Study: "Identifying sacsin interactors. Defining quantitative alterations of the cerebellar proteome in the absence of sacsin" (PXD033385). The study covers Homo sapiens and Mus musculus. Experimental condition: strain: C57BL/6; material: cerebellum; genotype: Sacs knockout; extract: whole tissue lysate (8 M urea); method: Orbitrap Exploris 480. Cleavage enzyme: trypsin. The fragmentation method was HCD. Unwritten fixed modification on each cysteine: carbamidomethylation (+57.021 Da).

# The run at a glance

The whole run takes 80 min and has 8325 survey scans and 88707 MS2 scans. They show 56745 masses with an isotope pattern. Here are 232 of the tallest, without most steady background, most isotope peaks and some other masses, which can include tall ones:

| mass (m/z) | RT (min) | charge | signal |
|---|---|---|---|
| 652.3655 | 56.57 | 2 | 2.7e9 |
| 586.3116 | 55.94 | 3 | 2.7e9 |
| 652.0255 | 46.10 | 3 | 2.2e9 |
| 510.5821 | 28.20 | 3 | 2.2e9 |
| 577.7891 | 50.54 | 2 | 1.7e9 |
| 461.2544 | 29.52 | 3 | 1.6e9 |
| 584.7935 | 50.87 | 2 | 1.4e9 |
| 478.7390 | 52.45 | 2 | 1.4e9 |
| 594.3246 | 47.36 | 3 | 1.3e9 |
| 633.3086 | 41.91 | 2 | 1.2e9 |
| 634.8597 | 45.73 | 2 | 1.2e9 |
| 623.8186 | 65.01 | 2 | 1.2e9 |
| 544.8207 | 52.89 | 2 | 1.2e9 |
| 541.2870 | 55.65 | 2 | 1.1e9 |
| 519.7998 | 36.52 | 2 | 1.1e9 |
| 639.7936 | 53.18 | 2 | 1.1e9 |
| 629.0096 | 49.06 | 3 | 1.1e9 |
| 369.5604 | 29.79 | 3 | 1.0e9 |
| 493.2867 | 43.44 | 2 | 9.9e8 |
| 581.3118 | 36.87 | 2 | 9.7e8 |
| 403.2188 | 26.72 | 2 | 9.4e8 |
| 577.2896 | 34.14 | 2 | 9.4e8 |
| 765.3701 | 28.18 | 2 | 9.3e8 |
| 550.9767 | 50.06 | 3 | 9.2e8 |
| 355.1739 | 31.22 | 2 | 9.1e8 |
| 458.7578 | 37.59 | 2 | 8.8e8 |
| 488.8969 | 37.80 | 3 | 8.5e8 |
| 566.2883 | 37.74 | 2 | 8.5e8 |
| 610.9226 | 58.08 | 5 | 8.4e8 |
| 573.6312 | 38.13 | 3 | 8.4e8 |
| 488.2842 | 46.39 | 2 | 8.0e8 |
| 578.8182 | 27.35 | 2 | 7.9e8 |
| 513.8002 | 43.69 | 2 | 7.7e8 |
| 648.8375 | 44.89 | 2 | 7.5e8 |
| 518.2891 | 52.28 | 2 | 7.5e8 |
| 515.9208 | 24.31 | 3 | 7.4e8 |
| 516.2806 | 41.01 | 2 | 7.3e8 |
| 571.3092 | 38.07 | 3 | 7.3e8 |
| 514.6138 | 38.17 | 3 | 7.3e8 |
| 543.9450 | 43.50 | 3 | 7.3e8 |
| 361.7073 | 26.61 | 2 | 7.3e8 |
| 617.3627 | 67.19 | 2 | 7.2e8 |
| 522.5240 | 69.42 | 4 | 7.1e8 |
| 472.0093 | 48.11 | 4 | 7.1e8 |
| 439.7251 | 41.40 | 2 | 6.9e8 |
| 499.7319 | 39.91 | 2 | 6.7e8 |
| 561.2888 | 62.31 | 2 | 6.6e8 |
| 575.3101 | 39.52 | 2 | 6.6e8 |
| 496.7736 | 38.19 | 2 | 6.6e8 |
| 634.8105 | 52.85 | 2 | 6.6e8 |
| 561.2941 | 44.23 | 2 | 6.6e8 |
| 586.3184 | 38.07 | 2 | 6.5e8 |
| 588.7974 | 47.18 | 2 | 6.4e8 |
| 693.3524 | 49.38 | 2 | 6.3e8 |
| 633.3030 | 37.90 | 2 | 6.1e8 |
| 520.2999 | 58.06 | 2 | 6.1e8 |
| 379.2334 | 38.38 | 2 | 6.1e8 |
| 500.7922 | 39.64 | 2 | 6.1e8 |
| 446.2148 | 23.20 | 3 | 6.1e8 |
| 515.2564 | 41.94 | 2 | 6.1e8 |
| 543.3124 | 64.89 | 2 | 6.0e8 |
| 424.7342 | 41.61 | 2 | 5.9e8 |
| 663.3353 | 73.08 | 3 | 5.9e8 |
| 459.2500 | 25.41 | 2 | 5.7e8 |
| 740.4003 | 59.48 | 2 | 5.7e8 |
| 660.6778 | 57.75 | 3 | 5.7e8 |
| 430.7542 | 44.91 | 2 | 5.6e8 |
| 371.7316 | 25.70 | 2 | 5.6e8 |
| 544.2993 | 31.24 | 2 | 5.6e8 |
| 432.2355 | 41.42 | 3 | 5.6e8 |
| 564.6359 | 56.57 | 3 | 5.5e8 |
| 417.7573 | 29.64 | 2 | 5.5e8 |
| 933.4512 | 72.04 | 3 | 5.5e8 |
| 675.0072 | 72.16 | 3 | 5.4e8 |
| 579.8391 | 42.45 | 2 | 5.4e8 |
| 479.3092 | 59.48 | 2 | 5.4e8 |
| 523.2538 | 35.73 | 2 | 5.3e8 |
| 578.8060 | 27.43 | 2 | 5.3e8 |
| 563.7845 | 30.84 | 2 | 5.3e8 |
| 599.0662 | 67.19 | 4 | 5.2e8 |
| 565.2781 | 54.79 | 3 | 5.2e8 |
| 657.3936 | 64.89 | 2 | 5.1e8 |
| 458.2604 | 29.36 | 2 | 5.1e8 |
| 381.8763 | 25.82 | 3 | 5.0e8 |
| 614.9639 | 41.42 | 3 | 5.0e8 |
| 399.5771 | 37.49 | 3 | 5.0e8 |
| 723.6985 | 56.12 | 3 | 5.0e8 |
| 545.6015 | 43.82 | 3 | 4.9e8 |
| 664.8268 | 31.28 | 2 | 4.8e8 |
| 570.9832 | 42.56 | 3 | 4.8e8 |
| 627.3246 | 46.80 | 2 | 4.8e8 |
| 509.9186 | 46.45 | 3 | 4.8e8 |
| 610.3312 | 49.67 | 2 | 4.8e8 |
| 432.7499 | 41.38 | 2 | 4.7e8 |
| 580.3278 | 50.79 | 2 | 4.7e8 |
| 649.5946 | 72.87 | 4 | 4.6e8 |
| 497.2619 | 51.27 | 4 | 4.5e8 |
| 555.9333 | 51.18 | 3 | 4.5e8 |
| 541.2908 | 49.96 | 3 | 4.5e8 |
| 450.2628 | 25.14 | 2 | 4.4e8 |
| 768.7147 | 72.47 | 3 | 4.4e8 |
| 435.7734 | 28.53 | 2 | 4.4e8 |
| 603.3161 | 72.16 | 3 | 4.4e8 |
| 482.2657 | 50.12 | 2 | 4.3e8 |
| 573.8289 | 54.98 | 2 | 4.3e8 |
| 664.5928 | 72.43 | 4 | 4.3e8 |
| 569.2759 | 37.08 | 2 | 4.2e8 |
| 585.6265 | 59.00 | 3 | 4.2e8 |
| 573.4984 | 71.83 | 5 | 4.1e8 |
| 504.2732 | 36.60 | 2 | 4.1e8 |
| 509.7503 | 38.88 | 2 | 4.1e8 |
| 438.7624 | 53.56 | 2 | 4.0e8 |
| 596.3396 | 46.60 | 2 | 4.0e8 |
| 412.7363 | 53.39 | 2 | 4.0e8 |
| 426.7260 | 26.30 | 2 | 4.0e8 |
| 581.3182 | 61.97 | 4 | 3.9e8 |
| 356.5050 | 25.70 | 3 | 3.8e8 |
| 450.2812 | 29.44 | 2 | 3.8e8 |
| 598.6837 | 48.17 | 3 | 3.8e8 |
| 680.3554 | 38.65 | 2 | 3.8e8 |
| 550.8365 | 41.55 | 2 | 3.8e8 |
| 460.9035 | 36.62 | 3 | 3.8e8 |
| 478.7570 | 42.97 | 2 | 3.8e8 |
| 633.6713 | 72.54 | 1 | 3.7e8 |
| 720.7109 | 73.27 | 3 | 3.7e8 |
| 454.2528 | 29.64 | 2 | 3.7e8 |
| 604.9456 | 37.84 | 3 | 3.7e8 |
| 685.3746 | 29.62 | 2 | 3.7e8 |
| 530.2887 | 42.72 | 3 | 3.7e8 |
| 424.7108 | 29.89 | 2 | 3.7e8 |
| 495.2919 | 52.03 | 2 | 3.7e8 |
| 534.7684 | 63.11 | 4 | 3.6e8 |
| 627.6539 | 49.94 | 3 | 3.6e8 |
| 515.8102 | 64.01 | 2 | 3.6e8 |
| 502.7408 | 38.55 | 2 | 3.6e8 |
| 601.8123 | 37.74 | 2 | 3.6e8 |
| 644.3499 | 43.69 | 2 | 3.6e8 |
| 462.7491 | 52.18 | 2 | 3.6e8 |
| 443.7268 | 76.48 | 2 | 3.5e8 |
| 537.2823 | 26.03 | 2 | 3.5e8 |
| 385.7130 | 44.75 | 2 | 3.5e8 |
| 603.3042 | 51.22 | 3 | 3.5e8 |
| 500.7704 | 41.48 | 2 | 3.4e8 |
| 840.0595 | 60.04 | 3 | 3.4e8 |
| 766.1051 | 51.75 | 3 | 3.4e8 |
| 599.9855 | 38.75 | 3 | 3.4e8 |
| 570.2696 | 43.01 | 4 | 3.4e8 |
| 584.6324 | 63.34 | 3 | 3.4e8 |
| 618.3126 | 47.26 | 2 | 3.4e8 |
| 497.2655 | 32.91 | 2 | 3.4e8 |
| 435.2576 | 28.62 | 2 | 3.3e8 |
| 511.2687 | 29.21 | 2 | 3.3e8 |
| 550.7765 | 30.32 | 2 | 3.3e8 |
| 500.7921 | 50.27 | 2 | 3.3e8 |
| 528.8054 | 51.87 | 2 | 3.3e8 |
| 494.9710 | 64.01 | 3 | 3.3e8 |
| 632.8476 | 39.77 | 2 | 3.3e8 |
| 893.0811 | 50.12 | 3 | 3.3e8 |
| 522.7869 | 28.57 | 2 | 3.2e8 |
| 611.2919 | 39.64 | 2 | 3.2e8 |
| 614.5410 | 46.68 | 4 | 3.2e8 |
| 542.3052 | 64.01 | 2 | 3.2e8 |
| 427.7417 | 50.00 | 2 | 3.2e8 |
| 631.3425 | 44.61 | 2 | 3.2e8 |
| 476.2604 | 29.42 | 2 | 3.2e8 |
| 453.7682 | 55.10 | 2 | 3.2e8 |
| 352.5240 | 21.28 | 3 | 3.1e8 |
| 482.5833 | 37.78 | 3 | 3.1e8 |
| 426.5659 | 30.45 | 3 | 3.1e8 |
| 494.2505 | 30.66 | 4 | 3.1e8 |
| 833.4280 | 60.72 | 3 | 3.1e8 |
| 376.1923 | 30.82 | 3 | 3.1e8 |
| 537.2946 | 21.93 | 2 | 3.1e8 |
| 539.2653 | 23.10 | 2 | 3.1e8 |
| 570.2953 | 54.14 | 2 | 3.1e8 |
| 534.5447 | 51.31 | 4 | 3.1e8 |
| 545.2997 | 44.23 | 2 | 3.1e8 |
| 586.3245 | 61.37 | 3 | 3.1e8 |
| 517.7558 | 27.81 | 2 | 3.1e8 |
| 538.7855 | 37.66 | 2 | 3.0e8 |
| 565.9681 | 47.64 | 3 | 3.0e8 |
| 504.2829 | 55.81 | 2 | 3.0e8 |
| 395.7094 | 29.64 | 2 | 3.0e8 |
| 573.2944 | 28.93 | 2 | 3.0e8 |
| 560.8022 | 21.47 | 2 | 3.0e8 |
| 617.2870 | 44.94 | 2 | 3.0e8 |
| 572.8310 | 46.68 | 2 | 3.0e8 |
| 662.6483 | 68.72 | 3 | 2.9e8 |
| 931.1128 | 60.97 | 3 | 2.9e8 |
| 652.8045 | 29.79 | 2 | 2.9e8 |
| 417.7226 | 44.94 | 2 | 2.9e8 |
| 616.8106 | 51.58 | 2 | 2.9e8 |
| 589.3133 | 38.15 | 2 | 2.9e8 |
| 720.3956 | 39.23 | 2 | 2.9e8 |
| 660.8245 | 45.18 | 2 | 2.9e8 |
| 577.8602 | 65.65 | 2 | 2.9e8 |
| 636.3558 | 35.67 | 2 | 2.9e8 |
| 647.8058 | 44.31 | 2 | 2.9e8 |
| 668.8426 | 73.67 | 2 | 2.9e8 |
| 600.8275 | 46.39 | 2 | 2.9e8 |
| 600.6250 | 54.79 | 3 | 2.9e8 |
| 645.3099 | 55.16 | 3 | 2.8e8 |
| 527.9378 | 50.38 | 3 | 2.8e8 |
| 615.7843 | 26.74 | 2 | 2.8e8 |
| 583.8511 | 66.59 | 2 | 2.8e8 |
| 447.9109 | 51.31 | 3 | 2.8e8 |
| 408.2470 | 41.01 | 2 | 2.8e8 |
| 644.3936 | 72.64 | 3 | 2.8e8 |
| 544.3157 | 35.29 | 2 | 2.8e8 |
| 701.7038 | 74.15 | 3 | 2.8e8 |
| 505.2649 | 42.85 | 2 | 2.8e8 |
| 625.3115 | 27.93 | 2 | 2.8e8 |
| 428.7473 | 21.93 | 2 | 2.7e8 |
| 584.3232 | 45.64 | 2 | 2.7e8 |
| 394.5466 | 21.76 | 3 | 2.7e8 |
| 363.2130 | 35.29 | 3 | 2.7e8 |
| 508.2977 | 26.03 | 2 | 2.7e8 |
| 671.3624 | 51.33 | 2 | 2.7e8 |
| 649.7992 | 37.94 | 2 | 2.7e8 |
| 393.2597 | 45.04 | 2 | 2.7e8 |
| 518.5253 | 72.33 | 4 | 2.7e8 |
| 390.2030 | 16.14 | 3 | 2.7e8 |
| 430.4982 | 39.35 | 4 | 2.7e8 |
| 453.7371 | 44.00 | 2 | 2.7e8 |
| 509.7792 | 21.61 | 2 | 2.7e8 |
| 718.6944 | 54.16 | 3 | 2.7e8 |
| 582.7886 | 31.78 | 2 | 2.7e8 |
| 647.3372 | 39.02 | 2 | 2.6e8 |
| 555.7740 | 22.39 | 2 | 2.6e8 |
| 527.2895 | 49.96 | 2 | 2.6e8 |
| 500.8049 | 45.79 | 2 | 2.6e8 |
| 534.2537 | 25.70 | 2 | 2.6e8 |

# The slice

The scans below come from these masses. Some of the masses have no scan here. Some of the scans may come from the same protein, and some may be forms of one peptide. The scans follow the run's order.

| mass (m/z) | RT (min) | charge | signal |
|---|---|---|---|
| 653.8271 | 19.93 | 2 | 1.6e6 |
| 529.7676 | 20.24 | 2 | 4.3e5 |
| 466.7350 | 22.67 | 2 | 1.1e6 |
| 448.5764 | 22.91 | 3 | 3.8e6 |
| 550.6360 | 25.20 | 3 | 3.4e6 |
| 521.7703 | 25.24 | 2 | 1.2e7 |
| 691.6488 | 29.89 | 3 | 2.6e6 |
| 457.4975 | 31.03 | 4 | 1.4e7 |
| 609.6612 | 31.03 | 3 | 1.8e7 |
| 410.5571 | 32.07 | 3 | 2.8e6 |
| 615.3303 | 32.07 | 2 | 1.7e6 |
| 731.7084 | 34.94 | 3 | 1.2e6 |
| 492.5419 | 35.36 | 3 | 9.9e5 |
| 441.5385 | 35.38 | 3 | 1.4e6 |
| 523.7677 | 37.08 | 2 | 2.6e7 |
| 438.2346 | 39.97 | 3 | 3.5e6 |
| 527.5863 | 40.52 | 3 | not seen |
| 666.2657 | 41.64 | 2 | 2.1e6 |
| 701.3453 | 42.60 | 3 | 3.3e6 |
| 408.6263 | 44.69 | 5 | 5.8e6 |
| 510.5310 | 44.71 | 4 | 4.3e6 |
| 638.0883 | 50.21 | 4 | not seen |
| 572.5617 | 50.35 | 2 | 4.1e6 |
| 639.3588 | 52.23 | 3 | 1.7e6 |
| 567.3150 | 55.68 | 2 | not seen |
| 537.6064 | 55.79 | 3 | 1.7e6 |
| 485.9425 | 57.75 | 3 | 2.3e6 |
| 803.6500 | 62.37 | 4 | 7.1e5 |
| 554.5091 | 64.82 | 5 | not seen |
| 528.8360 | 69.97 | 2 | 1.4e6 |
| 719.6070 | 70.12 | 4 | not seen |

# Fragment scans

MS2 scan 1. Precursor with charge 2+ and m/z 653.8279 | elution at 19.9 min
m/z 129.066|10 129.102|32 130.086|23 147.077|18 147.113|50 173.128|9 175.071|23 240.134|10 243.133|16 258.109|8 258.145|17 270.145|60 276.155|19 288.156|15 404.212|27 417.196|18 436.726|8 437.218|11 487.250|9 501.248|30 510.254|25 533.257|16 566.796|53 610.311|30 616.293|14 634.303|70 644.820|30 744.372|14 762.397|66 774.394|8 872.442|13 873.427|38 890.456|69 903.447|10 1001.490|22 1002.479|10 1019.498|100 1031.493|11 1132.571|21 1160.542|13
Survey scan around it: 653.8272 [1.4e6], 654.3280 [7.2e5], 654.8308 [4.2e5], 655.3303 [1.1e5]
Assignment: SSIEQKTEGAEK
Conf.: almost certain
Peaks accounted for: 147.113: y(1)+; 276.155: y(2)+; 404.212: y(4)+; 533.257: y(5)+; 634.303: y(6)+; 762.397: y(7)+; 890.456: y(8)+; 1019.498: y(9)+; 510.254: y(9)++; 566.796: y(10)++; 610.311: y(11)++; 175.071: b(2)+; 288.156: b(3)+; 417.196: b(4)+; 774.394: b(7)+; 903.447: b(8)+; 1031.493: b(10)+; 1160.542: b(11)+; 129.102: y(1)-H2O+; 130.086: y(1)-NH3+; 258.145: y(2)-H2O+; 616.293: y(6)-H2O+; 872.442: y(8)-H2O+; 873.427: y(8)-NH3+; 436.726: y(8)-H2O++; 437.218: y(8)-NH3++; 1001.490: y(9)-H2O+; 1002.479: y(9)-NH3+; 501.248: y(9)-H2O++; 270.145: b(3)-H2O+; 147.077: a(2)+; 644.820: parent-H2O++; 129.066: int. GA; 243.133: int. IE; 258.109: int. EQ; 487.250: int. EQKT

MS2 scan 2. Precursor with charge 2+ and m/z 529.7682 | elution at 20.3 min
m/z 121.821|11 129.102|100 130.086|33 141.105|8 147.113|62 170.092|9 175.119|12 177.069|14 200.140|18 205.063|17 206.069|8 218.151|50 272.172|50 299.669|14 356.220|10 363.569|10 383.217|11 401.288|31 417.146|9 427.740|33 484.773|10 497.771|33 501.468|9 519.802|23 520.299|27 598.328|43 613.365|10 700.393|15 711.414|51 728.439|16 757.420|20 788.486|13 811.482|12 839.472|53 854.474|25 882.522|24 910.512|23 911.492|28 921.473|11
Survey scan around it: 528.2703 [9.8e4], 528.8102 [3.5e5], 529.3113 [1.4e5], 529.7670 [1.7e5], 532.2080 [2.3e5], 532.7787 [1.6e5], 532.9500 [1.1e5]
Assignment: M(+15.99)GPGSGPGALAK
Conf.: almost certain
Peaks accounted for: 147.113: y(1)+; 218.151: y(2)+; 613.365: y(7)+; 700.393: y(8)+; 757.420: y(9)+; 854.474: y(10)+; 427.740: y(10)++; 911.492: y(11)+; 205.063: b(2)+; 129.102: y(1)-H2O+; 130.086: y(1)-NH3+; 200.140: y(2)-H2O+; 177.069: a(2)+; 497.771: parent-CH4SO++

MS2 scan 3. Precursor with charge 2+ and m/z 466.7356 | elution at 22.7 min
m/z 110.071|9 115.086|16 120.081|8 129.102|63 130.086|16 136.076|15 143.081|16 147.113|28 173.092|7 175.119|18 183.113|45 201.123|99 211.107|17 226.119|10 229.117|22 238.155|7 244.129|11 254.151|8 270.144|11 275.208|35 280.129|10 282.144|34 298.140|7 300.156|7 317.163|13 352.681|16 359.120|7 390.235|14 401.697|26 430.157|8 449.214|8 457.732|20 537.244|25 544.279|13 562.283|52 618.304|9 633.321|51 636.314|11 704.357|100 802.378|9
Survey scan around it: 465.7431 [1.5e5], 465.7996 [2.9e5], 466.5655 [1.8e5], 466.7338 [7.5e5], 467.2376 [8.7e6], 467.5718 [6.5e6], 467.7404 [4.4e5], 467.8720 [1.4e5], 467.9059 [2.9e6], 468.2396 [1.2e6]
Assignment: EVAAGDDKK
Conf.: almost certain
Peaks accounted for: 147.113: y(1)+; 275.208: y(2)+; 390.235: y(3)+; 562.283: y(5)+; 633.321: y(6)+; 317.163: y(6)++; 704.357: y(7)+; 352.681: y(7)++; 229.117: b(2)+; 300.156: b(3)+; 129.102: y(1)-H2O+; 130.086: y(1)-NH3+; 244.129: y(4)-H2O++; 211.107: b(2)-H2O+; 282.144: b(3)-H2O+; 201.123: a(2)+; 457.732: parent-H2O++; 115.086: int. AA-CO; 143.081: int. AA; 359.120: int. AGDD

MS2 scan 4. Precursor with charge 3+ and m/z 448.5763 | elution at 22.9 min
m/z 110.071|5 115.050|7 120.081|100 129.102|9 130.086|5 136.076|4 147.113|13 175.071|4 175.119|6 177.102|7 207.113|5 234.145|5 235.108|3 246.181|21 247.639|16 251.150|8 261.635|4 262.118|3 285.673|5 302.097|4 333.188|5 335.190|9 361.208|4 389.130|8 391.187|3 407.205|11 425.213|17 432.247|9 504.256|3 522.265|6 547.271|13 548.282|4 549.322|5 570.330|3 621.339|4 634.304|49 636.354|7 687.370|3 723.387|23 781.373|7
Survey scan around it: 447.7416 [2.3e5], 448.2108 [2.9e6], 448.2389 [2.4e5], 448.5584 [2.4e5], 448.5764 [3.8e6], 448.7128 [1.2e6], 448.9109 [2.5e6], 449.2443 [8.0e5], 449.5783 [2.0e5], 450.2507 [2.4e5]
Assignment: LHSSPVSSTLTSK
Conf.: almost certain
Peaks accounted for: 147.113: y(1)+; 234.145: y(2)+; 335.190: y(3)+; 549.322: y(5)+; 636.354: y(6)+; 723.387: y(7)+; 251.150: b(2)+; 425.213: b(4)+; 522.265: b(5)+; 261.635: b(5)++; 621.339: b(6)+; 129.102: y(1)-H2O+; 130.086: y(1)-NH3+; 407.205: b(4)-H2O+; 504.256: b(5)-H2O+; 110.071: imm H

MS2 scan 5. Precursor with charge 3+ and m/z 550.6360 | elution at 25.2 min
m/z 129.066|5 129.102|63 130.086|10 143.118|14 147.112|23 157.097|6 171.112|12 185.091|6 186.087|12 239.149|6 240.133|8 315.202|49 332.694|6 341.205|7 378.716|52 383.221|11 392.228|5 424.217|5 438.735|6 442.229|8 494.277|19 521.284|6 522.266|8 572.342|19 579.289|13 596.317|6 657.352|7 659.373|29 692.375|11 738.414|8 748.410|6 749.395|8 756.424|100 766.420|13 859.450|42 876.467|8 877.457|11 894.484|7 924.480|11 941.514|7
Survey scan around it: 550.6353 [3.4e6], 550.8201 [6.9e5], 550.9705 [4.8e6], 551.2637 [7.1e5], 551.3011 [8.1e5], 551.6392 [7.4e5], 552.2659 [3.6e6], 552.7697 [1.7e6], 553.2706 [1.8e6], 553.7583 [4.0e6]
Assignment: QKGPQGLGQPSGSLPAK
Conf.: almost certain
Peaks accounted for: 147.112: y(1)+; 315.202: y(3)+; 572.342: y(6)+; 659.373: y(7)+; 756.424: y(8)+; 378.716: y(8)++; 941.514: y(10)+; 596.317: b(6)+; 766.420: b(8)+; 894.484: b(9)+; 129.102: y(1)-H2O+; 130.086: y(1)-NH3+; 738.414: y(8)-H2O+; 924.480: y(10)-NH3+; 239.149: b(2)-H2O+; 240.133: b(2)-NH3+; 521.284: b(5)-H2O+; 522.266: b(5)-NH3+; 579.289: b(6)-NH3+; 692.375: b(7)-NH3+; 748.410: b(8)-H2O+; 749.395: b(8)-NH3+; 876.467: b(9)-H2O+; 877.457: b(9)-NH3+; 438.735: b(9)-H2O++; 143.118: int. GL-CO; 157.097: int. PS-CO; 171.112: int. GL; 185.091: int. PS; 186.087: int. QG; 442.229: int. PSGSL

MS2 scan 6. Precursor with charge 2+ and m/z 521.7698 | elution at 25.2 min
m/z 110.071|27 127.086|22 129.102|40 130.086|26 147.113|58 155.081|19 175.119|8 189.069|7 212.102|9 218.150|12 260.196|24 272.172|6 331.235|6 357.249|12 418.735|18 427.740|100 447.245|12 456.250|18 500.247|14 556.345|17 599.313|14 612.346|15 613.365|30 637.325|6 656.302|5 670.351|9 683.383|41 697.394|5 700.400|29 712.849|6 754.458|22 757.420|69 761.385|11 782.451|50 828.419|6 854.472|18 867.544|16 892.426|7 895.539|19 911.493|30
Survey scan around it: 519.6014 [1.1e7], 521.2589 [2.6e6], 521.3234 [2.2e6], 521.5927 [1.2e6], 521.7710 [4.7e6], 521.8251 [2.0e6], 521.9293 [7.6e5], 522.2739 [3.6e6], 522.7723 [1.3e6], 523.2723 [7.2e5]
Compared with scan 2, this peptide measures about 16.00 Da lighter. The peaks in common include scan 2's y(1)+, y(2)+, y(7)+, y(8)+, y(9)+, y(10)+, y(10)++ and y(11)+. Moved by the same mass: scan 2's b(2)+ to 189.069.
Assignment: MGPGSGPGALAK
Conf.: almost certain
Peaks accounted for: 147.113: y(1)+; 218.150: y(2)+; 331.235: y(3)+; 556.345: y(6)+; 613.365: y(7)+; 700.400: y(8)+; 757.420: y(9)+; 854.472: y(10)+; 427.740: y(10)++; 911.493: y(11)+; 456.250: y(11)++; 189.069: b(2)+; 129.102: y(1)-H2O+; 130.086: y(1)-NH3+; 418.735: y(10)-H2O++; 447.245: y(11)-H2O++; 127.086: int. GP-CO; 155.081: int. GP; 212.102: int. GPG

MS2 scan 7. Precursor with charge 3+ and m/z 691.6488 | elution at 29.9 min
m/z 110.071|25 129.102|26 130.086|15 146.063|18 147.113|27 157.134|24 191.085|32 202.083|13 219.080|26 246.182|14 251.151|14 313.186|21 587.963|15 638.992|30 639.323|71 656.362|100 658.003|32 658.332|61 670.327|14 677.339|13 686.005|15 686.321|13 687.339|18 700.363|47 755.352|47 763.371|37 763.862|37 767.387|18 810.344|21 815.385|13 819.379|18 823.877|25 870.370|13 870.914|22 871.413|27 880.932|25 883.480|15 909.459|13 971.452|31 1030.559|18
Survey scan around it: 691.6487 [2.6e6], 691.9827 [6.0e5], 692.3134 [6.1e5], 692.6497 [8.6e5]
Assignment: MSNSQGDGEHFVQPPSEVK
Conf.: almost certain
Peaks accounted for: 147.113: y(1)+; 246.182: y(2)+; 656.362: y(6)+; 1030.559: y(9)+; 677.339: y(12)++; 763.371: y(14)++; 870.914: y(16)++; 971.452: y(18)++; 219.080: b(2)+; 129.102: y(1)-H2O+; 130.086: y(1)-NH3+; 767.387: y(7)-NH3+; 191.085: a(2)+; 202.083: int. SN; 110.071: imm H; 871.413: y(16)++ isotope

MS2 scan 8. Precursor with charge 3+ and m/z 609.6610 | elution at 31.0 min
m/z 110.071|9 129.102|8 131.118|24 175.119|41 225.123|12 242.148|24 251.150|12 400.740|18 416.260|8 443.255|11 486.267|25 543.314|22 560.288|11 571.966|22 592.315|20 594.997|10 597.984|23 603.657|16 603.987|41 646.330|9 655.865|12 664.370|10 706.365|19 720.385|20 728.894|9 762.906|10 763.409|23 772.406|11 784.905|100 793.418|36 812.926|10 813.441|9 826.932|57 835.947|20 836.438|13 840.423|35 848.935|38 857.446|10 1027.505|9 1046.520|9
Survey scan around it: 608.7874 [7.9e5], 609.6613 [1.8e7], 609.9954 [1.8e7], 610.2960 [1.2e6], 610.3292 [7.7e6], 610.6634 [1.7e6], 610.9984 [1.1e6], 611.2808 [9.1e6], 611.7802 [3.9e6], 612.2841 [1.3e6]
Assignment: LQEELERERVELQR
Conf.: almost certain
Peaks accounted for: 175.119: y(1)+; 416.260: y(3)+; 400.740: y(6)++; 543.314: y(8)++; 664.370: y(10)++; 728.894: y(11)++; 486.267: y(11)+++; 793.418: y(12)++; 857.446: y(13)++; 571.966: y(13)+++; 242.148: b(2)+; 1027.505: b(8)+; 592.315: b(9)++; 706.365: b(11)++; 762.906: b(12)++; 826.932: b(13)++; 655.865: y(10)-NH3++; 720.385: y(11)-NH3++; 784.905: y(12)-NH3++; 848.935: y(13)-NH3++; 225.123: b(2)-NH3+; 603.657: parent-H2O+++; 603.987: parent-NH3+++

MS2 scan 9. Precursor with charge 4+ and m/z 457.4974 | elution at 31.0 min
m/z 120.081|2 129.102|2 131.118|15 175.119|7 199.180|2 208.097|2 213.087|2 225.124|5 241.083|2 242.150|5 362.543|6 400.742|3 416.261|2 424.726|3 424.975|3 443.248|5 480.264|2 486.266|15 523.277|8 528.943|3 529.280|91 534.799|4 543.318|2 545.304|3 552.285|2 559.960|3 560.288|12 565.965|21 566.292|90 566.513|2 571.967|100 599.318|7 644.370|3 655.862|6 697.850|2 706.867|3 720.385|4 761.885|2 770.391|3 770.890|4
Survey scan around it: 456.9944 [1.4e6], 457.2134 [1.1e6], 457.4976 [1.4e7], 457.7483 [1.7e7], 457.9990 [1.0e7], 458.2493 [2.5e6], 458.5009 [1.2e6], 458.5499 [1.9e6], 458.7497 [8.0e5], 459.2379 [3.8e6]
The same neutral mass as scan 8, in a different charge state and at about the same time. Shared peaks include that scan's b(2)+, y(1)+, y(3)+, y(6)++, y(8)++, y(11)+++ and y(13)+++.
Assignment: LQEELERERVELQR
Conf.: almost certain
Peaks accounted for: 175.119: y(1)+; 416.261: y(3)+; 545.304: y(4)+; 644.370: y(5)+; 400.742: y(6)++; 543.318: y(8)++; 362.543: y(8)+++; 443.248: y(10)+++; 486.266: y(11)+++; 529.280: y(12)+++; 571.967: y(13)+++; 242.150: b(2)+; 534.799: y(8)-NH3++; 599.318: y(9)-NH3++; 655.862: y(10)-NH3++; 720.385: y(11)-NH3++; 225.124: b(2)-NH3+; 697.850: b(11)-NH3++

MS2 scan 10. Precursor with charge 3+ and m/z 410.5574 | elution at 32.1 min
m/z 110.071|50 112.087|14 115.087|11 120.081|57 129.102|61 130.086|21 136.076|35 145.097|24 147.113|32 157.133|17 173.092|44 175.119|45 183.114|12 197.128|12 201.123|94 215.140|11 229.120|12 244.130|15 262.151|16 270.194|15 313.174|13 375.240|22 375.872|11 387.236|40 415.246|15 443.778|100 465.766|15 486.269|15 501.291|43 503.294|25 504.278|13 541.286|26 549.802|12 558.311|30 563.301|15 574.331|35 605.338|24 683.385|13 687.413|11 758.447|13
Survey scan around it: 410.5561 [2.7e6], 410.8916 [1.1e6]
Assignment: NNDIRLELSR
Conf.: almost certain
Peaks accounted for: 175.119: y(1)+; 262.151: y(2)+; 504.278: y(4)+; 387.236: y(6)++; 443.778: y(7)++; 501.291: y(8)++; 558.311: y(9)++; 486.269: y(4)-H2O+; 244.130: y(4)-NH3++; 549.802: y(9)-NH3++; 112.087: imm R-NH3

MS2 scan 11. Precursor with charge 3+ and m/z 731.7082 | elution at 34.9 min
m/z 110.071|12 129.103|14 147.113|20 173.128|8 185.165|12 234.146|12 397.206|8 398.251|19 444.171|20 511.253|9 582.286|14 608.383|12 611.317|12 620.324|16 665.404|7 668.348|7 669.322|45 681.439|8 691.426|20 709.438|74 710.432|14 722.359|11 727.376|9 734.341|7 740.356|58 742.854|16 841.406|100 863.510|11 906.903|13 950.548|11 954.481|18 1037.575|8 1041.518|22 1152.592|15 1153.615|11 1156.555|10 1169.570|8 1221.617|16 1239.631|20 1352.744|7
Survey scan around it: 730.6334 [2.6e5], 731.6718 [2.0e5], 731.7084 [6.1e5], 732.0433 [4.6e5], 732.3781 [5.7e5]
Assignment: LQRPLTPGSSDSLTASANYSK
Conf.: almost certain
Peaks accounted for: 147.113: y(1)+; 234.146: y(2)+; 397.206: y(3)+; 511.253: y(4)+; 582.286: y(5)+; 669.322: y(6)+; 740.356: y(7)+; 841.406: y(8)+; 954.481: y(9)+; 1041.518: y(10)+; 1156.555: y(11)+; 742.854: y(15)++; 398.251: b(3)+; 608.383: b(5)+; 709.438: b(6)+; 863.510: b(8)+; 950.548: b(9)+; 1037.575: b(10)+; 1152.592: b(11)+; 1239.631: b(12)+; 620.324: b(12)++; 727.376: b(14)++; 129.103: y(1)-H2O+; 722.359: y(7)-H2O+; 734.341: y(15)-NH3++; 691.426: b(6)-H2O+; 1221.617: b(12)-H2O+; 611.317: b(12)-H2O++; 668.348: b(13)-NH3++; 681.439: a(6)+; 444.171: int. PGSSD

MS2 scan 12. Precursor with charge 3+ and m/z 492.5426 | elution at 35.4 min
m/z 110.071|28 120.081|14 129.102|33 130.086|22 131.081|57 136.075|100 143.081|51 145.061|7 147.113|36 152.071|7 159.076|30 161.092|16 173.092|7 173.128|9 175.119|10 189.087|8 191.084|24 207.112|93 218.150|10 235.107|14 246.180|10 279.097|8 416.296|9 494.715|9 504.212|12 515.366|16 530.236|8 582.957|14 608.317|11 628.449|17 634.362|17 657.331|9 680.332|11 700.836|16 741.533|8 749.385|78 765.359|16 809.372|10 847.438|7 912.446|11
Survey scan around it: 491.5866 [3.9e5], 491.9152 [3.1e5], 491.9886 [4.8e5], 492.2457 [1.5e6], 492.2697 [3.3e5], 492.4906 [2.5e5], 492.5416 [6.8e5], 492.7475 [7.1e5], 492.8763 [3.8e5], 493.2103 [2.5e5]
Assignment: SAEEAYEDM(+15.99)MRK
Conf.: more likely than not
Other possibilities: SAEEAYEDMM(+15.99)RK, less likely
Fragments explained for the first candidate: 147.113: y(1)+; 494.715: y(7)++; 530.236: y(8)++; 159.076: b(2)+; 129.102: y(1)-H2O+; 130.086: y(1)-NH3+; 131.081: a(2)+; 136.075: imm Y

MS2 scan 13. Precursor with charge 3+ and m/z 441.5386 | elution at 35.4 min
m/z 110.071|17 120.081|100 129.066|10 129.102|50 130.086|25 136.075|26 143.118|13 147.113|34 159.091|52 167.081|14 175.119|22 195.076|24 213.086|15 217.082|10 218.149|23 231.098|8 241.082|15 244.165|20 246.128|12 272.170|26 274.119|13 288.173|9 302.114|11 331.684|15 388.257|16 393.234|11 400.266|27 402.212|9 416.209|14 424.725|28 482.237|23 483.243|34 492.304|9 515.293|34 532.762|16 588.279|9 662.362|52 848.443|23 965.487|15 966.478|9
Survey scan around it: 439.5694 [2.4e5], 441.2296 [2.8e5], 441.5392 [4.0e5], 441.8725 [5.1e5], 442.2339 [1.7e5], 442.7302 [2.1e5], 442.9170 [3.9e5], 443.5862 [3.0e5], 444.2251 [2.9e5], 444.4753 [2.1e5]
Assignment: EETDWFDKPR
Conf.: almost certain
Peaks accounted for: 175.119: y(1)+; 272.170: y(2)+; 400.266: y(3)+; 515.293: y(4)+; 662.362: y(5)+; 331.684: y(5)++; 848.443: y(6)+; 424.725: y(6)++; 482.237: y(7)++; 532.762: y(8)++; 416.209: y(6)-NH3++; 588.279: y(9)-H2O++; 241.082: b(2)-H2O+; 231.098: a(2)+; 217.082: int. TD; 274.119: int. DW-CO; 302.114: int. DW; 120.081: imm F; 159.091: imm W

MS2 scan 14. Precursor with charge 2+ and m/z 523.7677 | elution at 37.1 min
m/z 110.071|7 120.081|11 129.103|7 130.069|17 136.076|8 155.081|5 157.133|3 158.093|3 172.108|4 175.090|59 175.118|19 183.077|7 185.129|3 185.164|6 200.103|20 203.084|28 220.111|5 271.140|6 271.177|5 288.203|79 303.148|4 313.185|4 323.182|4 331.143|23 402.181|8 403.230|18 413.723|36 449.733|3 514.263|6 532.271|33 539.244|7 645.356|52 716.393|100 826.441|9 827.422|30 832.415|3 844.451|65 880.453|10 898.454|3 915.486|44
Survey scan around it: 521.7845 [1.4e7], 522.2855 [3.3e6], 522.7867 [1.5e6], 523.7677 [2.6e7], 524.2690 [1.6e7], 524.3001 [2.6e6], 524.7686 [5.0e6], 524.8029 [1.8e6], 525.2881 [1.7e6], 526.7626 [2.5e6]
Assignment: MAQALEDLR
Conf.: almost certain
Peaks accounted for: 175.118: y(1)+; 288.203: y(2)+; 403.230: y(3)+; 532.271: y(4)+; 645.356: y(5)+; 323.182: y(5)++; 716.393: y(6)+; 844.451: y(7)+; 915.486: y(8)+; 203.084: b(2)+; 331.143: b(3)+; 402.181: b(4)+; 158.093: y(1)-NH3+; 271.177: y(2)-NH3+; 514.263: y(4)-H2O+; 826.441: y(7)-H2O+; 827.422: y(7)-NH3+; 413.723: y(7)-H2O++; 898.454: y(8)-NH3+; 449.733: y(8)-NH3++; 175.090: a(2)+; 303.148: a(3)+; 157.133: int. AL-CO; 172.108: int. AQ-CO; 185.129: int. AL; 200.103: int. AQ; 271.140: int. AQA; 313.185: int. QAL

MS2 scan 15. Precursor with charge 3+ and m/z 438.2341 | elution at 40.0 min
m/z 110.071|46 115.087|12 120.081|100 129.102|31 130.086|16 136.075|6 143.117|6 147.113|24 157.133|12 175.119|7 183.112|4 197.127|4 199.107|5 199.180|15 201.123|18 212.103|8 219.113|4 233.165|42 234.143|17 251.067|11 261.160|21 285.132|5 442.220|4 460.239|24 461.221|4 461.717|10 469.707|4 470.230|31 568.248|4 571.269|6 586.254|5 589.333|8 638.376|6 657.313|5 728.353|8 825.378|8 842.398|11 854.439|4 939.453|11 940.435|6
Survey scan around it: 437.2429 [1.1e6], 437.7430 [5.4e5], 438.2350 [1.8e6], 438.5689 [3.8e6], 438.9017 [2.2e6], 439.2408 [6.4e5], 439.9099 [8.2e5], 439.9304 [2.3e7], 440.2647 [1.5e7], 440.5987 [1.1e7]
Assignment: FLIPNAS(-18.01)QPESK
Conf.: highly likely
Peaks accounted for: 147.113: y(1)+; 234.143: y(2)+; 460.239: y(4)+; 657.313: y(6)+; 728.353: y(7)+; 842.398: y(8)+; 939.453: y(9)+; 470.230: y(9)++; 261.160: b(2)+; 129.102: y(1)-H2O+; 130.086: y(1)-NH3+; 571.269: y(5)-NH3+; 825.378: y(8)-NH3+; 461.221: y(9)-H2O++; 461.717: y(9)-NH3++; 233.165: a(2)+; 212.103: int. PN; 120.081: imm F

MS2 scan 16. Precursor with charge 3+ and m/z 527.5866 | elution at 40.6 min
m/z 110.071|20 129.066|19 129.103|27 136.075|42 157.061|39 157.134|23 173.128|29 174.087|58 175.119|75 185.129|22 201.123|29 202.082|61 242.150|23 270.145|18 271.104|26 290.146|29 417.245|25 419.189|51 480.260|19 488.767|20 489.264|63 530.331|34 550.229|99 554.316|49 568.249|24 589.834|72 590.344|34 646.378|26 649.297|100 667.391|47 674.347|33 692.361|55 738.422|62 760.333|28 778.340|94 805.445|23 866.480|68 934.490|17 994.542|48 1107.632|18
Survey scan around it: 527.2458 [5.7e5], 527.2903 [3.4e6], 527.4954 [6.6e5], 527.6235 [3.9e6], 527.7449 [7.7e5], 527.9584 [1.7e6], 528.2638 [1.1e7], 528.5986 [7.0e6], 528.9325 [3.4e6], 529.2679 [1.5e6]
Assignment: unknown
Part of the spectrum fits: NSSLALQQAHLLER (3+), giving 175.119: y(1)+; 202.082: b(2)+; 417.245: y(3)+; 530.331: y(4)+; 667.391: y(5)+; 738.422: y(6)+; 866.480: y(7)+; 994.542: y(8)+; 1107.632: y(9)+

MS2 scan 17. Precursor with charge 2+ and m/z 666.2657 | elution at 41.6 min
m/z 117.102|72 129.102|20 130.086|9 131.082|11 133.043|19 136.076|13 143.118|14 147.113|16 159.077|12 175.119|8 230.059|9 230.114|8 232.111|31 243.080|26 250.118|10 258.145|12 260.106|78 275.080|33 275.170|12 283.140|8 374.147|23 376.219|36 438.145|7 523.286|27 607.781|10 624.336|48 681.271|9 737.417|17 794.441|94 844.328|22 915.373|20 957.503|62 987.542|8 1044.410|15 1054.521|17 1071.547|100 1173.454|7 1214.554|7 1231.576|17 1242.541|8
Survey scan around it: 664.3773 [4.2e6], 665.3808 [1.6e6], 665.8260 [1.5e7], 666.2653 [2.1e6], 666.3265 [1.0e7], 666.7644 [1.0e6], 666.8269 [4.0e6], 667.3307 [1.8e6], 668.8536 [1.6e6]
Assignment: SAEEAYEDMMR
Conf.: highly likely
Peaks accounted for: 175.119: y(1)+; 681.271: y(5)+; 844.328: y(6)+; 915.373: y(7)+; 1044.410: y(8)+; 1173.454: y(9)+; 159.077: b(2)+; 131.082: a(2)+; 136.076: imm Y
Another precursor seems to contribute: VCNYGLTFTQK (2+), giving 147.113: y(1)+; 260.106: b(2)+; 275.170: y(2)+; 374.147: b(3)+; 376.219: y(3)+; 523.286: y(4)+; 624.336: y(5)+; 737.417: y(6)+; 794.441: y(7)+; 957.503: y(8)+; 1071.547: y(9)+; 1231.576: y(10)+

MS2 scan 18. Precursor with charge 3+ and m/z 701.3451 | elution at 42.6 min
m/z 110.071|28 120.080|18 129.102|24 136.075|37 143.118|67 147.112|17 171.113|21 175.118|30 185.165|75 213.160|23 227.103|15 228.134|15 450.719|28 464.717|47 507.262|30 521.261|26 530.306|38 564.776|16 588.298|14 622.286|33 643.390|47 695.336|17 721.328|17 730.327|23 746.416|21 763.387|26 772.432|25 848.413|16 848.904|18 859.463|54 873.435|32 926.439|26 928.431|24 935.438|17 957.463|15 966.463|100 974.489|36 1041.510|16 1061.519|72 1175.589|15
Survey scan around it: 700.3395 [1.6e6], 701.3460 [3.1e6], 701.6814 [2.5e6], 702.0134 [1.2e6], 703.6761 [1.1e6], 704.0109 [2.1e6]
Assignment: GLGEHRDYLSDSELNQLR
Conf.: almost certain
Peaks accounted for: 175.118: y(1)+; 530.306: y(4)+; 643.390: y(5)+; 772.432: y(6)+; 859.463: y(7)+; 974.489: y(8)+; 1061.519: y(9)+; 873.435: y(14)++; 966.463: y(16)++; 171.113: b(2)+; 228.134: b(3)+; 928.431: b(8)+; 464.717: b(8)++; 1041.510: b(9)+; 521.261: b(9)++; 564.776: b(10)++; 622.286: b(11)++; 730.327: b(13)++; 957.463: y(8)-NH3+; 721.328: b(13)-H2O++; 143.118: a(2)+; 695.336: parent-H2O+++; 110.071: imm H; 136.075: imm Y

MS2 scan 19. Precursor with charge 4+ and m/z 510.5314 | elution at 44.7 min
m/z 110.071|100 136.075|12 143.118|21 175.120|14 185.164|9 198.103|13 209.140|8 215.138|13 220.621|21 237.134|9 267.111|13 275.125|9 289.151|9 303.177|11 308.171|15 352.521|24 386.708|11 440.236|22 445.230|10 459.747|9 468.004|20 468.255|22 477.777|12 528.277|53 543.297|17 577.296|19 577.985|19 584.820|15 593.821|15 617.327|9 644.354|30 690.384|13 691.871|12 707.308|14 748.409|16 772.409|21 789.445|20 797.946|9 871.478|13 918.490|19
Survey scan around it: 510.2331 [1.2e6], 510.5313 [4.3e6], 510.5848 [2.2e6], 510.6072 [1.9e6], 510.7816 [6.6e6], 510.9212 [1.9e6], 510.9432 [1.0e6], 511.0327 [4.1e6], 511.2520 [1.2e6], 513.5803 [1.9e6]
Assignment: AVHHVLDVIHEVLHHQR
Conf.: almost certain
Peaks accounted for: 175.120: y(1)+; 303.177: y(2)+; 440.236: y(3)+; 220.621: y(3)++; 577.296: y(4)+; 289.151: y(4)++; 690.384: y(5)+; 789.445: y(6)+; 918.490: y(7)+; 459.747: y(7)++; 528.277: y(8)++; 352.521: y(8)+++; 584.820: y(9)++; 691.871: y(11)++; 748.409: y(12)++; 797.946: y(13)++; 577.985: y(14)+++; 468.004: y(15)++++; 308.171: b(3)+; 445.230: b(4)+; 772.409: b(7)+; 386.708: b(7)++; 871.478: b(8)+; 143.118: a(2)+; 209.140: int. VH-CO; 237.134: int. VH; 267.111: int. HE; 275.125: int. HH; 110.071: imm H; 468.255: y(15)++++ isotope

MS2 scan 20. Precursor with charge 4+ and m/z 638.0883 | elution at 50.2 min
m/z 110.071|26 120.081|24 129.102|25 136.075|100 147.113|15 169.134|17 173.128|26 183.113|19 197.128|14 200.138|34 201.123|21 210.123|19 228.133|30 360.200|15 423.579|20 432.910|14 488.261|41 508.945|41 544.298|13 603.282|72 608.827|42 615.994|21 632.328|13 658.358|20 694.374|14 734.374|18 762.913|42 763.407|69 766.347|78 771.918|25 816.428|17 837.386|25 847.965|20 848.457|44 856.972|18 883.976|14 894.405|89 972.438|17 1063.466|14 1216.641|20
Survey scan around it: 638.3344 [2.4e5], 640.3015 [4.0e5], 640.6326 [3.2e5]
Assignment: QVVPVSSHRNPLLDLGAYDQQGR
Conf.: highly likely
Peaks accounted for: 360.200: y(3)+; 488.261: y(4)+; 603.282: y(5)+; 766.347: y(6)+; 837.386: y(7)+; 894.405: y(8)+; 228.133: b(2)+; 771.918: b(14)++; 856.972: b(16)++; 210.123: b(2)-H2O+; 816.428: b(8)-H2O+; 762.913: b(14)-H2O++; 763.407: b(14)-NH3++; 847.965: b(16)-H2O++; 848.457: b(16)-NH3++; 883.976: b(17)-NH3++; 200.138: a(2)+; 169.134: int. VP-CO; 197.128: int. VP; 110.071: imm H; 136.075: imm Y

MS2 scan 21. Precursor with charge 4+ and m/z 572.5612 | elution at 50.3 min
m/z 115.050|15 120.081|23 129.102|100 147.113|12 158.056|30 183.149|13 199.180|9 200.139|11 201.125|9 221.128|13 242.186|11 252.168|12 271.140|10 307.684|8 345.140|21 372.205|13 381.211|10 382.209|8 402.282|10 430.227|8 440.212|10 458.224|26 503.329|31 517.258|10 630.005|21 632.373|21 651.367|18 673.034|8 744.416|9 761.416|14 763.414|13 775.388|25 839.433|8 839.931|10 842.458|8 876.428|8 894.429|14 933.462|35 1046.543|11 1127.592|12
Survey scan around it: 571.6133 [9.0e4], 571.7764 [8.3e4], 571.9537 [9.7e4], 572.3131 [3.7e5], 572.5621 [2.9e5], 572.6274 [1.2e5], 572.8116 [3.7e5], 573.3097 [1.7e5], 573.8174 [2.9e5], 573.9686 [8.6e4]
Assignment: IASLERNIRDLEDEIQMLK as its M+1 isotope
Conf.: about even
Peaks accounted for: 147.113: y(1)+; 632.373: y(5)+; 761.416: y(6)+; 381.211: y(6)++; 876.428: y(7)+; 129.102: y(1)-H2O+; 242.186: y(2)-H2O+; 372.205: y(6)-H2O++

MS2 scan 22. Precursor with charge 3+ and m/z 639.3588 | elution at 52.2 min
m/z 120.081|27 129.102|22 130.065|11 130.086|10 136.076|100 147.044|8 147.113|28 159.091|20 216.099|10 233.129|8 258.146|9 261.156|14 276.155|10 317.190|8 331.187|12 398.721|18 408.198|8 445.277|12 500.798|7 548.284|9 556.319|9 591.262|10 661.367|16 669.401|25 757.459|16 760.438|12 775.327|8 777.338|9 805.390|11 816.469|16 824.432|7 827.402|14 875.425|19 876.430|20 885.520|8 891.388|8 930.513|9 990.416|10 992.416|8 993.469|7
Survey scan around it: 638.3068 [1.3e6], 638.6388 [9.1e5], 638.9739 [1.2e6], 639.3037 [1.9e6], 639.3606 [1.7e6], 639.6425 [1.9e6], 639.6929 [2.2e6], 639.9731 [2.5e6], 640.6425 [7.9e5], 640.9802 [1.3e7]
Assignment: GRQLTIFNTQAQIAIGGK
Conf.: almost certain
Peaks accounted for: 147.113: y(1)+; 261.156: y(3)+; 445.277: y(5)+; 757.459: y(8)+; 885.520: y(9)+; 556.319: b(5)+; 669.401: b(6)+; 816.469: b(7)+; 930.513: b(8)+; 129.102: y(1)-H2O+; 130.086: y(1)-NH3+; 120.081: imm F

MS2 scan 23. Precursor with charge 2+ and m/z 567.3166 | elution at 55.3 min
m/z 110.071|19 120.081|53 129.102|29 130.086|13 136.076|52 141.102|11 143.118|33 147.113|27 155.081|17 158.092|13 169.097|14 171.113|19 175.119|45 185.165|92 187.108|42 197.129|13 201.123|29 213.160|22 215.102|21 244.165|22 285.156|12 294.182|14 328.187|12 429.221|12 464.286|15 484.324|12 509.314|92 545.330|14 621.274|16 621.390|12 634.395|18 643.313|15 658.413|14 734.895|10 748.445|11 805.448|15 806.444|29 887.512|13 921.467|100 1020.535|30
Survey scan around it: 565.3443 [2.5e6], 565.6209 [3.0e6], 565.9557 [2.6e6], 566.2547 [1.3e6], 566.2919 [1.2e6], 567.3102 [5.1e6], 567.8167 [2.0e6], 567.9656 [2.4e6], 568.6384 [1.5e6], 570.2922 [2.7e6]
Assignment: IVDGDGLGIFK
Conf.: highly likely
Peaks accounted for: 147.113: y(1)+; 294.182: y(2)+; 464.286: y(4)+; 634.395: y(6)+; 806.444: y(8)+; 921.467: y(9)+; 1020.535: y(10)+; 213.160: b(2)+; 328.187: b(3)+; 129.102: y(1)-H2O+; 130.086: y(1)-NH3+; 185.165: a(2)+; 143.118: int. GL-CO; 171.113: int. GL; 187.108: int. VD-CO; 215.102: int. VD; 120.081: imm F

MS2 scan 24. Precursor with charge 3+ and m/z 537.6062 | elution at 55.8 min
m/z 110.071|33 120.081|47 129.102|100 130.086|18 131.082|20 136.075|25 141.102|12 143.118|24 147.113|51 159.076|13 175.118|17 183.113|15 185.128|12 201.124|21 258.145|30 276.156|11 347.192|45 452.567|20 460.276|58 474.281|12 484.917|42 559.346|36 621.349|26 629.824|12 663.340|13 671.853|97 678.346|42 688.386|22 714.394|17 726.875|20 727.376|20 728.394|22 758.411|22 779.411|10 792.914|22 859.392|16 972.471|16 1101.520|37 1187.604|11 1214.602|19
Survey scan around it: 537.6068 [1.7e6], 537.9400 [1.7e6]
Assignment: SAPPADNSLHFLWR
Conf.: almost certain
Peaks accounted for: 175.118: y(1)+; 474.281: y(3)+; 621.349: y(4)+; 758.411: y(5)+; 1187.604: y(9)+; 629.824: y(10)++; 678.346: y(11)++; 452.567: y(11)+++; 726.875: y(12)++; 484.917: y(12)+++; 159.076: b(2)+; 131.082: a(2)+; 110.071: imm H; 120.081: imm F; 727.376: y(12)++ isotope
Another precursor seems to contribute: KLELSENRISGDLEVLAEK (4+), giving 147.113: y(1)+; 276.156: y(2)+; 347.192: y(3)+; 460.276: y(4)+; 559.346: y(5)+; 688.386: y(6)+

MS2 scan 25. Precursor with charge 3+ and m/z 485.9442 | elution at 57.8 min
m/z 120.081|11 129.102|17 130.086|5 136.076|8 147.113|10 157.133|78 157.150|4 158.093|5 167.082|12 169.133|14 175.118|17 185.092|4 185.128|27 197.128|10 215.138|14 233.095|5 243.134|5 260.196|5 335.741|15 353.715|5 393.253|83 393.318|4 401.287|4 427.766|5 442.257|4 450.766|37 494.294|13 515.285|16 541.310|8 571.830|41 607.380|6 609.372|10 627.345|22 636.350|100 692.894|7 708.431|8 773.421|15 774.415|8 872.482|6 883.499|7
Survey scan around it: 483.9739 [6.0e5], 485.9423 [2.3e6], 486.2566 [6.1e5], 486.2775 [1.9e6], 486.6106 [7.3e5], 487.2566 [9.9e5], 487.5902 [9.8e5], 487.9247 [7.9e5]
Assignment: ALELEN(+0.98)DRLLLR
Conf.: almost certain
Peaks accounted for: 175.118: y(1)+; 401.287: y(3)+; 335.741: y(5)++; 393.253: y(6)++; 450.766: y(7)++; 515.285: y(8)++; 571.830: y(9)++; 636.350: y(10)++; 692.894: y(11)++; 185.128: b(2)+; 158.093: y(1)-NH3+; 883.499: y(7)-NH3+; 442.257: y(7)-NH3++; 627.345: y(10)-H2O++; 157.133: a(2)+; 215.138: int. LE-CO; 243.134: int. LE

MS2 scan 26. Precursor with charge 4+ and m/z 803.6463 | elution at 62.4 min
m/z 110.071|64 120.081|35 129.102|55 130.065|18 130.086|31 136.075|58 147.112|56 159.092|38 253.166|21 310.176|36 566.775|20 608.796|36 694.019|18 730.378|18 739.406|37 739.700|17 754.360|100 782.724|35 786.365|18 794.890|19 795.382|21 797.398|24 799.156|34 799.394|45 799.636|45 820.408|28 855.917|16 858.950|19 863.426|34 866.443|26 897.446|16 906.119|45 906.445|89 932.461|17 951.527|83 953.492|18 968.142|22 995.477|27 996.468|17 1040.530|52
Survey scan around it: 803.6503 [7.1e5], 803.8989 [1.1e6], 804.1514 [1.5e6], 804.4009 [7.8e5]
Assignment: LRPEVLQDLREHTEFTDHELQEWYK
Conf.: highly likely
Peaks accounted for: 147.112: y(1)+; 310.176: y(2)+; 866.443: y(6)+; 995.477: y(7)+; 566.775: y(8)++; 754.360: y(17)+++; 951.527: b(8)+; 858.950: b(14)++; 1040.530: b(17)++; 694.019: b(17)+++; 739.700: b(18)+++; 782.724: b(19)+++; 820.408: b(20)+++; 906.119: b(22)+++; 968.142: b(23)+++; 129.102: y(1)-H2O+; 130.086: y(1)-NH3+; 253.166: b(2)-NH3+; 799.156: parent-H2O++++; 799.394: parent-NH3++++; 110.071: imm H; 120.081: imm F; 136.075: imm Y; 159.092: imm W

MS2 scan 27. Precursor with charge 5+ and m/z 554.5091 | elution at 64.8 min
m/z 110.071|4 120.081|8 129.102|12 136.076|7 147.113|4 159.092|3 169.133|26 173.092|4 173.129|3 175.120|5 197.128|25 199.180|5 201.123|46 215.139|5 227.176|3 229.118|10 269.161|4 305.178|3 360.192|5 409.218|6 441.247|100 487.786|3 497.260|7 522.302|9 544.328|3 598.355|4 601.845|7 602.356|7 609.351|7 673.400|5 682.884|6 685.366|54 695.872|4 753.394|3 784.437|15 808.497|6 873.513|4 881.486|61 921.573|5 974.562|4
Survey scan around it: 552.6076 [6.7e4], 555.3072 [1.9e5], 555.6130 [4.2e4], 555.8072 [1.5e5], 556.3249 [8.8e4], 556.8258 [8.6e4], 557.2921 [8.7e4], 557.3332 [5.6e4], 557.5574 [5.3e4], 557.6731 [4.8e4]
Assignment: TAVKPTPIILTDQGMDLTSLAVEARK
Conf.: highly likely
Peaks accounted for: 147.113: y(1)+; 602.356: y(5)+; 673.400: y(6)+; 873.513: y(8)+; 974.562: y(9)+; 487.786: y(9)++; 544.328: y(10)++; 601.845: y(11)++; 695.872: y(13)++; 173.092: b(2)+; 598.355: b(6)+; 808.497: b(8)+; 921.573: b(9)+; 129.102: y(1)-H2O+
Another precursor seems to contribute: DIPVYLFSR (2+), giving 175.120: y(1)+; 229.118: b(2)+; 409.218: y(3)+; 522.302: y(4)+; 685.366: y(5)+; 784.437: y(6)+; 881.486: y(7)+

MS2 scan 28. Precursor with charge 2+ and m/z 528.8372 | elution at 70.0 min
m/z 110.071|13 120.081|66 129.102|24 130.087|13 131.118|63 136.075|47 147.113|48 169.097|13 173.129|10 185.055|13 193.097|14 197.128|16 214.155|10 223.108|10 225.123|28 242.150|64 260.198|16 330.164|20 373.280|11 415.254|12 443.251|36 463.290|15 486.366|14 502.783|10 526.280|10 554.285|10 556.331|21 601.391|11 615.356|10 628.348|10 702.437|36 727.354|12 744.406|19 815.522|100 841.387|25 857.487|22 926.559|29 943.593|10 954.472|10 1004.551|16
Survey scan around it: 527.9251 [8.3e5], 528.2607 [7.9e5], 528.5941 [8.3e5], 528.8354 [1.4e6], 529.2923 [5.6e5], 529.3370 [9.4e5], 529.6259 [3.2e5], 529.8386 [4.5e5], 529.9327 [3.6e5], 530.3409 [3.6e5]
Assignment: LQLTDLLIK
Conf.: almost certain
Peaks accounted for: 147.113: y(1)+; 260.198: y(2)+; 373.280: y(3)+; 486.366: y(4)+; 601.391: y(5)+; 702.437: y(6)+; 815.522: y(7)+; 242.150: b(2)+; 129.102: y(1)-H2O+; 130.087: y(1)-NH3+; 926.559: y(8)-NH3+; 463.290: y(8)-H2O++; 225.123: b(2)-NH3+; 554.285: b(5)-NH3+; 214.155: a(2)+; 330.164: int. LTD; 443.251: int. LTDL

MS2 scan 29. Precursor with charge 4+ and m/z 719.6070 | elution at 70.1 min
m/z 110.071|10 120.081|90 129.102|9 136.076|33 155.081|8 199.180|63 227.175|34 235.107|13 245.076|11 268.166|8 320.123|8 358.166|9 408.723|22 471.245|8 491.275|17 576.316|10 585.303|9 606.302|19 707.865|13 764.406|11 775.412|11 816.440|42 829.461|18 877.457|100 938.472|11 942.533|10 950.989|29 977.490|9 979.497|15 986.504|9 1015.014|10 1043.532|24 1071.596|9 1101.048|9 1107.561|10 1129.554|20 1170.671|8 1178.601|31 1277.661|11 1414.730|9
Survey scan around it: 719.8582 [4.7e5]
Assignment: LLEDFGDGGAFPEIHVAQYPLDMGRK
Conf.: almost certain
Peaks accounted for: 491.275: y(4)+; 606.302: y(5)+; 816.440: y(7)+; 408.723: y(7)++; 979.497: y(8)+; 1107.561: y(9)+; 1178.601: y(10)+; 1277.661: y(11)+; 1414.730: y(12)+; 707.865: y(12)++; 764.406: y(13)++; 877.457: y(15)++; 585.303: y(15)+++; 950.989: y(16)++; 986.504: y(17)++; 1015.014: y(18)++; 1043.532: y(19)++; 1101.048: y(20)++; 1129.554: y(21)++; 227.175: b(2)+; 471.245: b(4)+; 129.102: y(1)-H2O+; 199.180: a(2)+; 245.076: int. ED; 320.123: int. DFG; 576.316: int. PEIHV; 110.071: imm H; 120.081: imm F; 136.076: imm Y

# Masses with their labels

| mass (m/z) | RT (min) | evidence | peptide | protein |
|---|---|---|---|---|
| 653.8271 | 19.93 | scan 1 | SSIEQKTEGAEK | Ywhaz |
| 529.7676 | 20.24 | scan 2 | M(+15.99)GPGSGPGALAK | Bsn |
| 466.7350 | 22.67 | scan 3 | EVAAGDDKK | Ywhaz |
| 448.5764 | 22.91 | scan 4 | LHSSPVSSTLTSK | Bsn |
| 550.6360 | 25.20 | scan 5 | QKGPQGLGQPSGSLPAK | Bsn |
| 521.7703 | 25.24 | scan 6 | MGPGSGPGALAK | Bsn |
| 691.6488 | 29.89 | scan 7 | MSNSQGDGEHFVQPPSEVK | Cfap36 |
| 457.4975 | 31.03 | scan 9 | LQEELERERVELQR | Bsn |
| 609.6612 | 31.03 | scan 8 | LQEELERERVELQR | Bsn |
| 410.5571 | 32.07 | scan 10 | NNDIRLELSR | Nrxn3 |
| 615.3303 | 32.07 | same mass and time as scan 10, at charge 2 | NNDIRLELSR | Nrxn3 |
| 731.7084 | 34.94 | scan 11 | LQRPLTPGSSDSLTASANYSK | Trio |
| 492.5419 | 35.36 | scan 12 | SAEEAYEDM(+15.99)MRK (site uncertain) | Bsn |
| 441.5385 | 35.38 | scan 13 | EETDWFDKPR | Bsn (or a close relative) |
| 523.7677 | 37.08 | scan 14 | MAQALEDLR | Lmnb2 |
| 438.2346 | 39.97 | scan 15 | FLIPNAS(-18.01)QPESK | Ywhaz |
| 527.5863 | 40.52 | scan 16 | not assigned | - |
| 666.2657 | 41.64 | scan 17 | SAEEAYEDMMR | Bsn |
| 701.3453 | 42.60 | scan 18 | GLGEHRDYLSDSELNQLR | Bsn |
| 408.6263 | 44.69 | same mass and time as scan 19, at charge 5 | AVHHVLDVIHEVLHHQR | Trio |
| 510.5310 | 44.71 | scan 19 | AVHHVLDVIHEVLHHQR | Trio |
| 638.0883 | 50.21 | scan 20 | QVVPVSSHRNPLLDLGAYDQQGR | Nup210 |
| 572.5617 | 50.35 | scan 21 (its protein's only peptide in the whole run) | IASLERNIRDLEDEIQMLK as its M+1 isotope (uncertain) | ERC2, if the peptide is right (rests on one peptide) |
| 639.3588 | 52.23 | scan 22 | GRQLTIFNTQAQIAIGGK | Nrxn3 |
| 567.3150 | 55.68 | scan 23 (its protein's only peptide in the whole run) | IVDGDGLGIFK | Cdh7 (rests on one peptide) |
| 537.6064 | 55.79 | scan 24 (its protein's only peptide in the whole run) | SAPPADNSLHFLWR | Shprh (rests on one peptide) |
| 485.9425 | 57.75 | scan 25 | ALELEN(+0.98)DRLLLR | Lmnb2 |
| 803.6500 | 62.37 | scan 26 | LRPEVLQDLREHTEFTDHELQEWYK | Hpcal1 |
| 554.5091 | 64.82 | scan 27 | TAVKPTPIILTDQGMDLTSLAVEARK | Bsn |
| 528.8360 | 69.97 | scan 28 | LQLTDLLIK | Trio |
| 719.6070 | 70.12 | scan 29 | LLEDFGDGGAFPEIHVAQYPLDMGRK | Snw1 |

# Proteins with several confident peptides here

- Scans 1, 3 and 15: 3 peptides of 14-3-3 protein zeta/delta (Ywhaz, P63101). These scans cover residues 63-74, 104-115 and 131-139 of its 245 residues.
- Scans 2, 4, 5, 6, 8, 9, 12, 13, 17, 18 and 27: 9 peptides of Protein bassoon (Bsn, O88737). These scans cover residues 418-429, 554-570, 1193-1204, 1367-1379, 1673-1698, 2398-2411, 3013-3030 and 3588-3597 of its 3942 residues. 1 of the peptides could also come from a close relative.
- Scans 10 and 22: 2 peptides of Neurexin-3 (Nrxn3, Q6P9K9). These scans cover residues 412-421 and 1236-1253 of its 1571 residues.
- Scans 11, 19 and 28: 3 peptides of Triple functional domain protein (Trio, Q0KL02). These scans cover residues 512-549 and 2091-2099 of its 3102 residues.
- Scans 14 and 25: 2 peptides of Lamin-B2 (Lmnb2, P21619). These scans cover residues 44-55 and 234-242 of its 596 residues.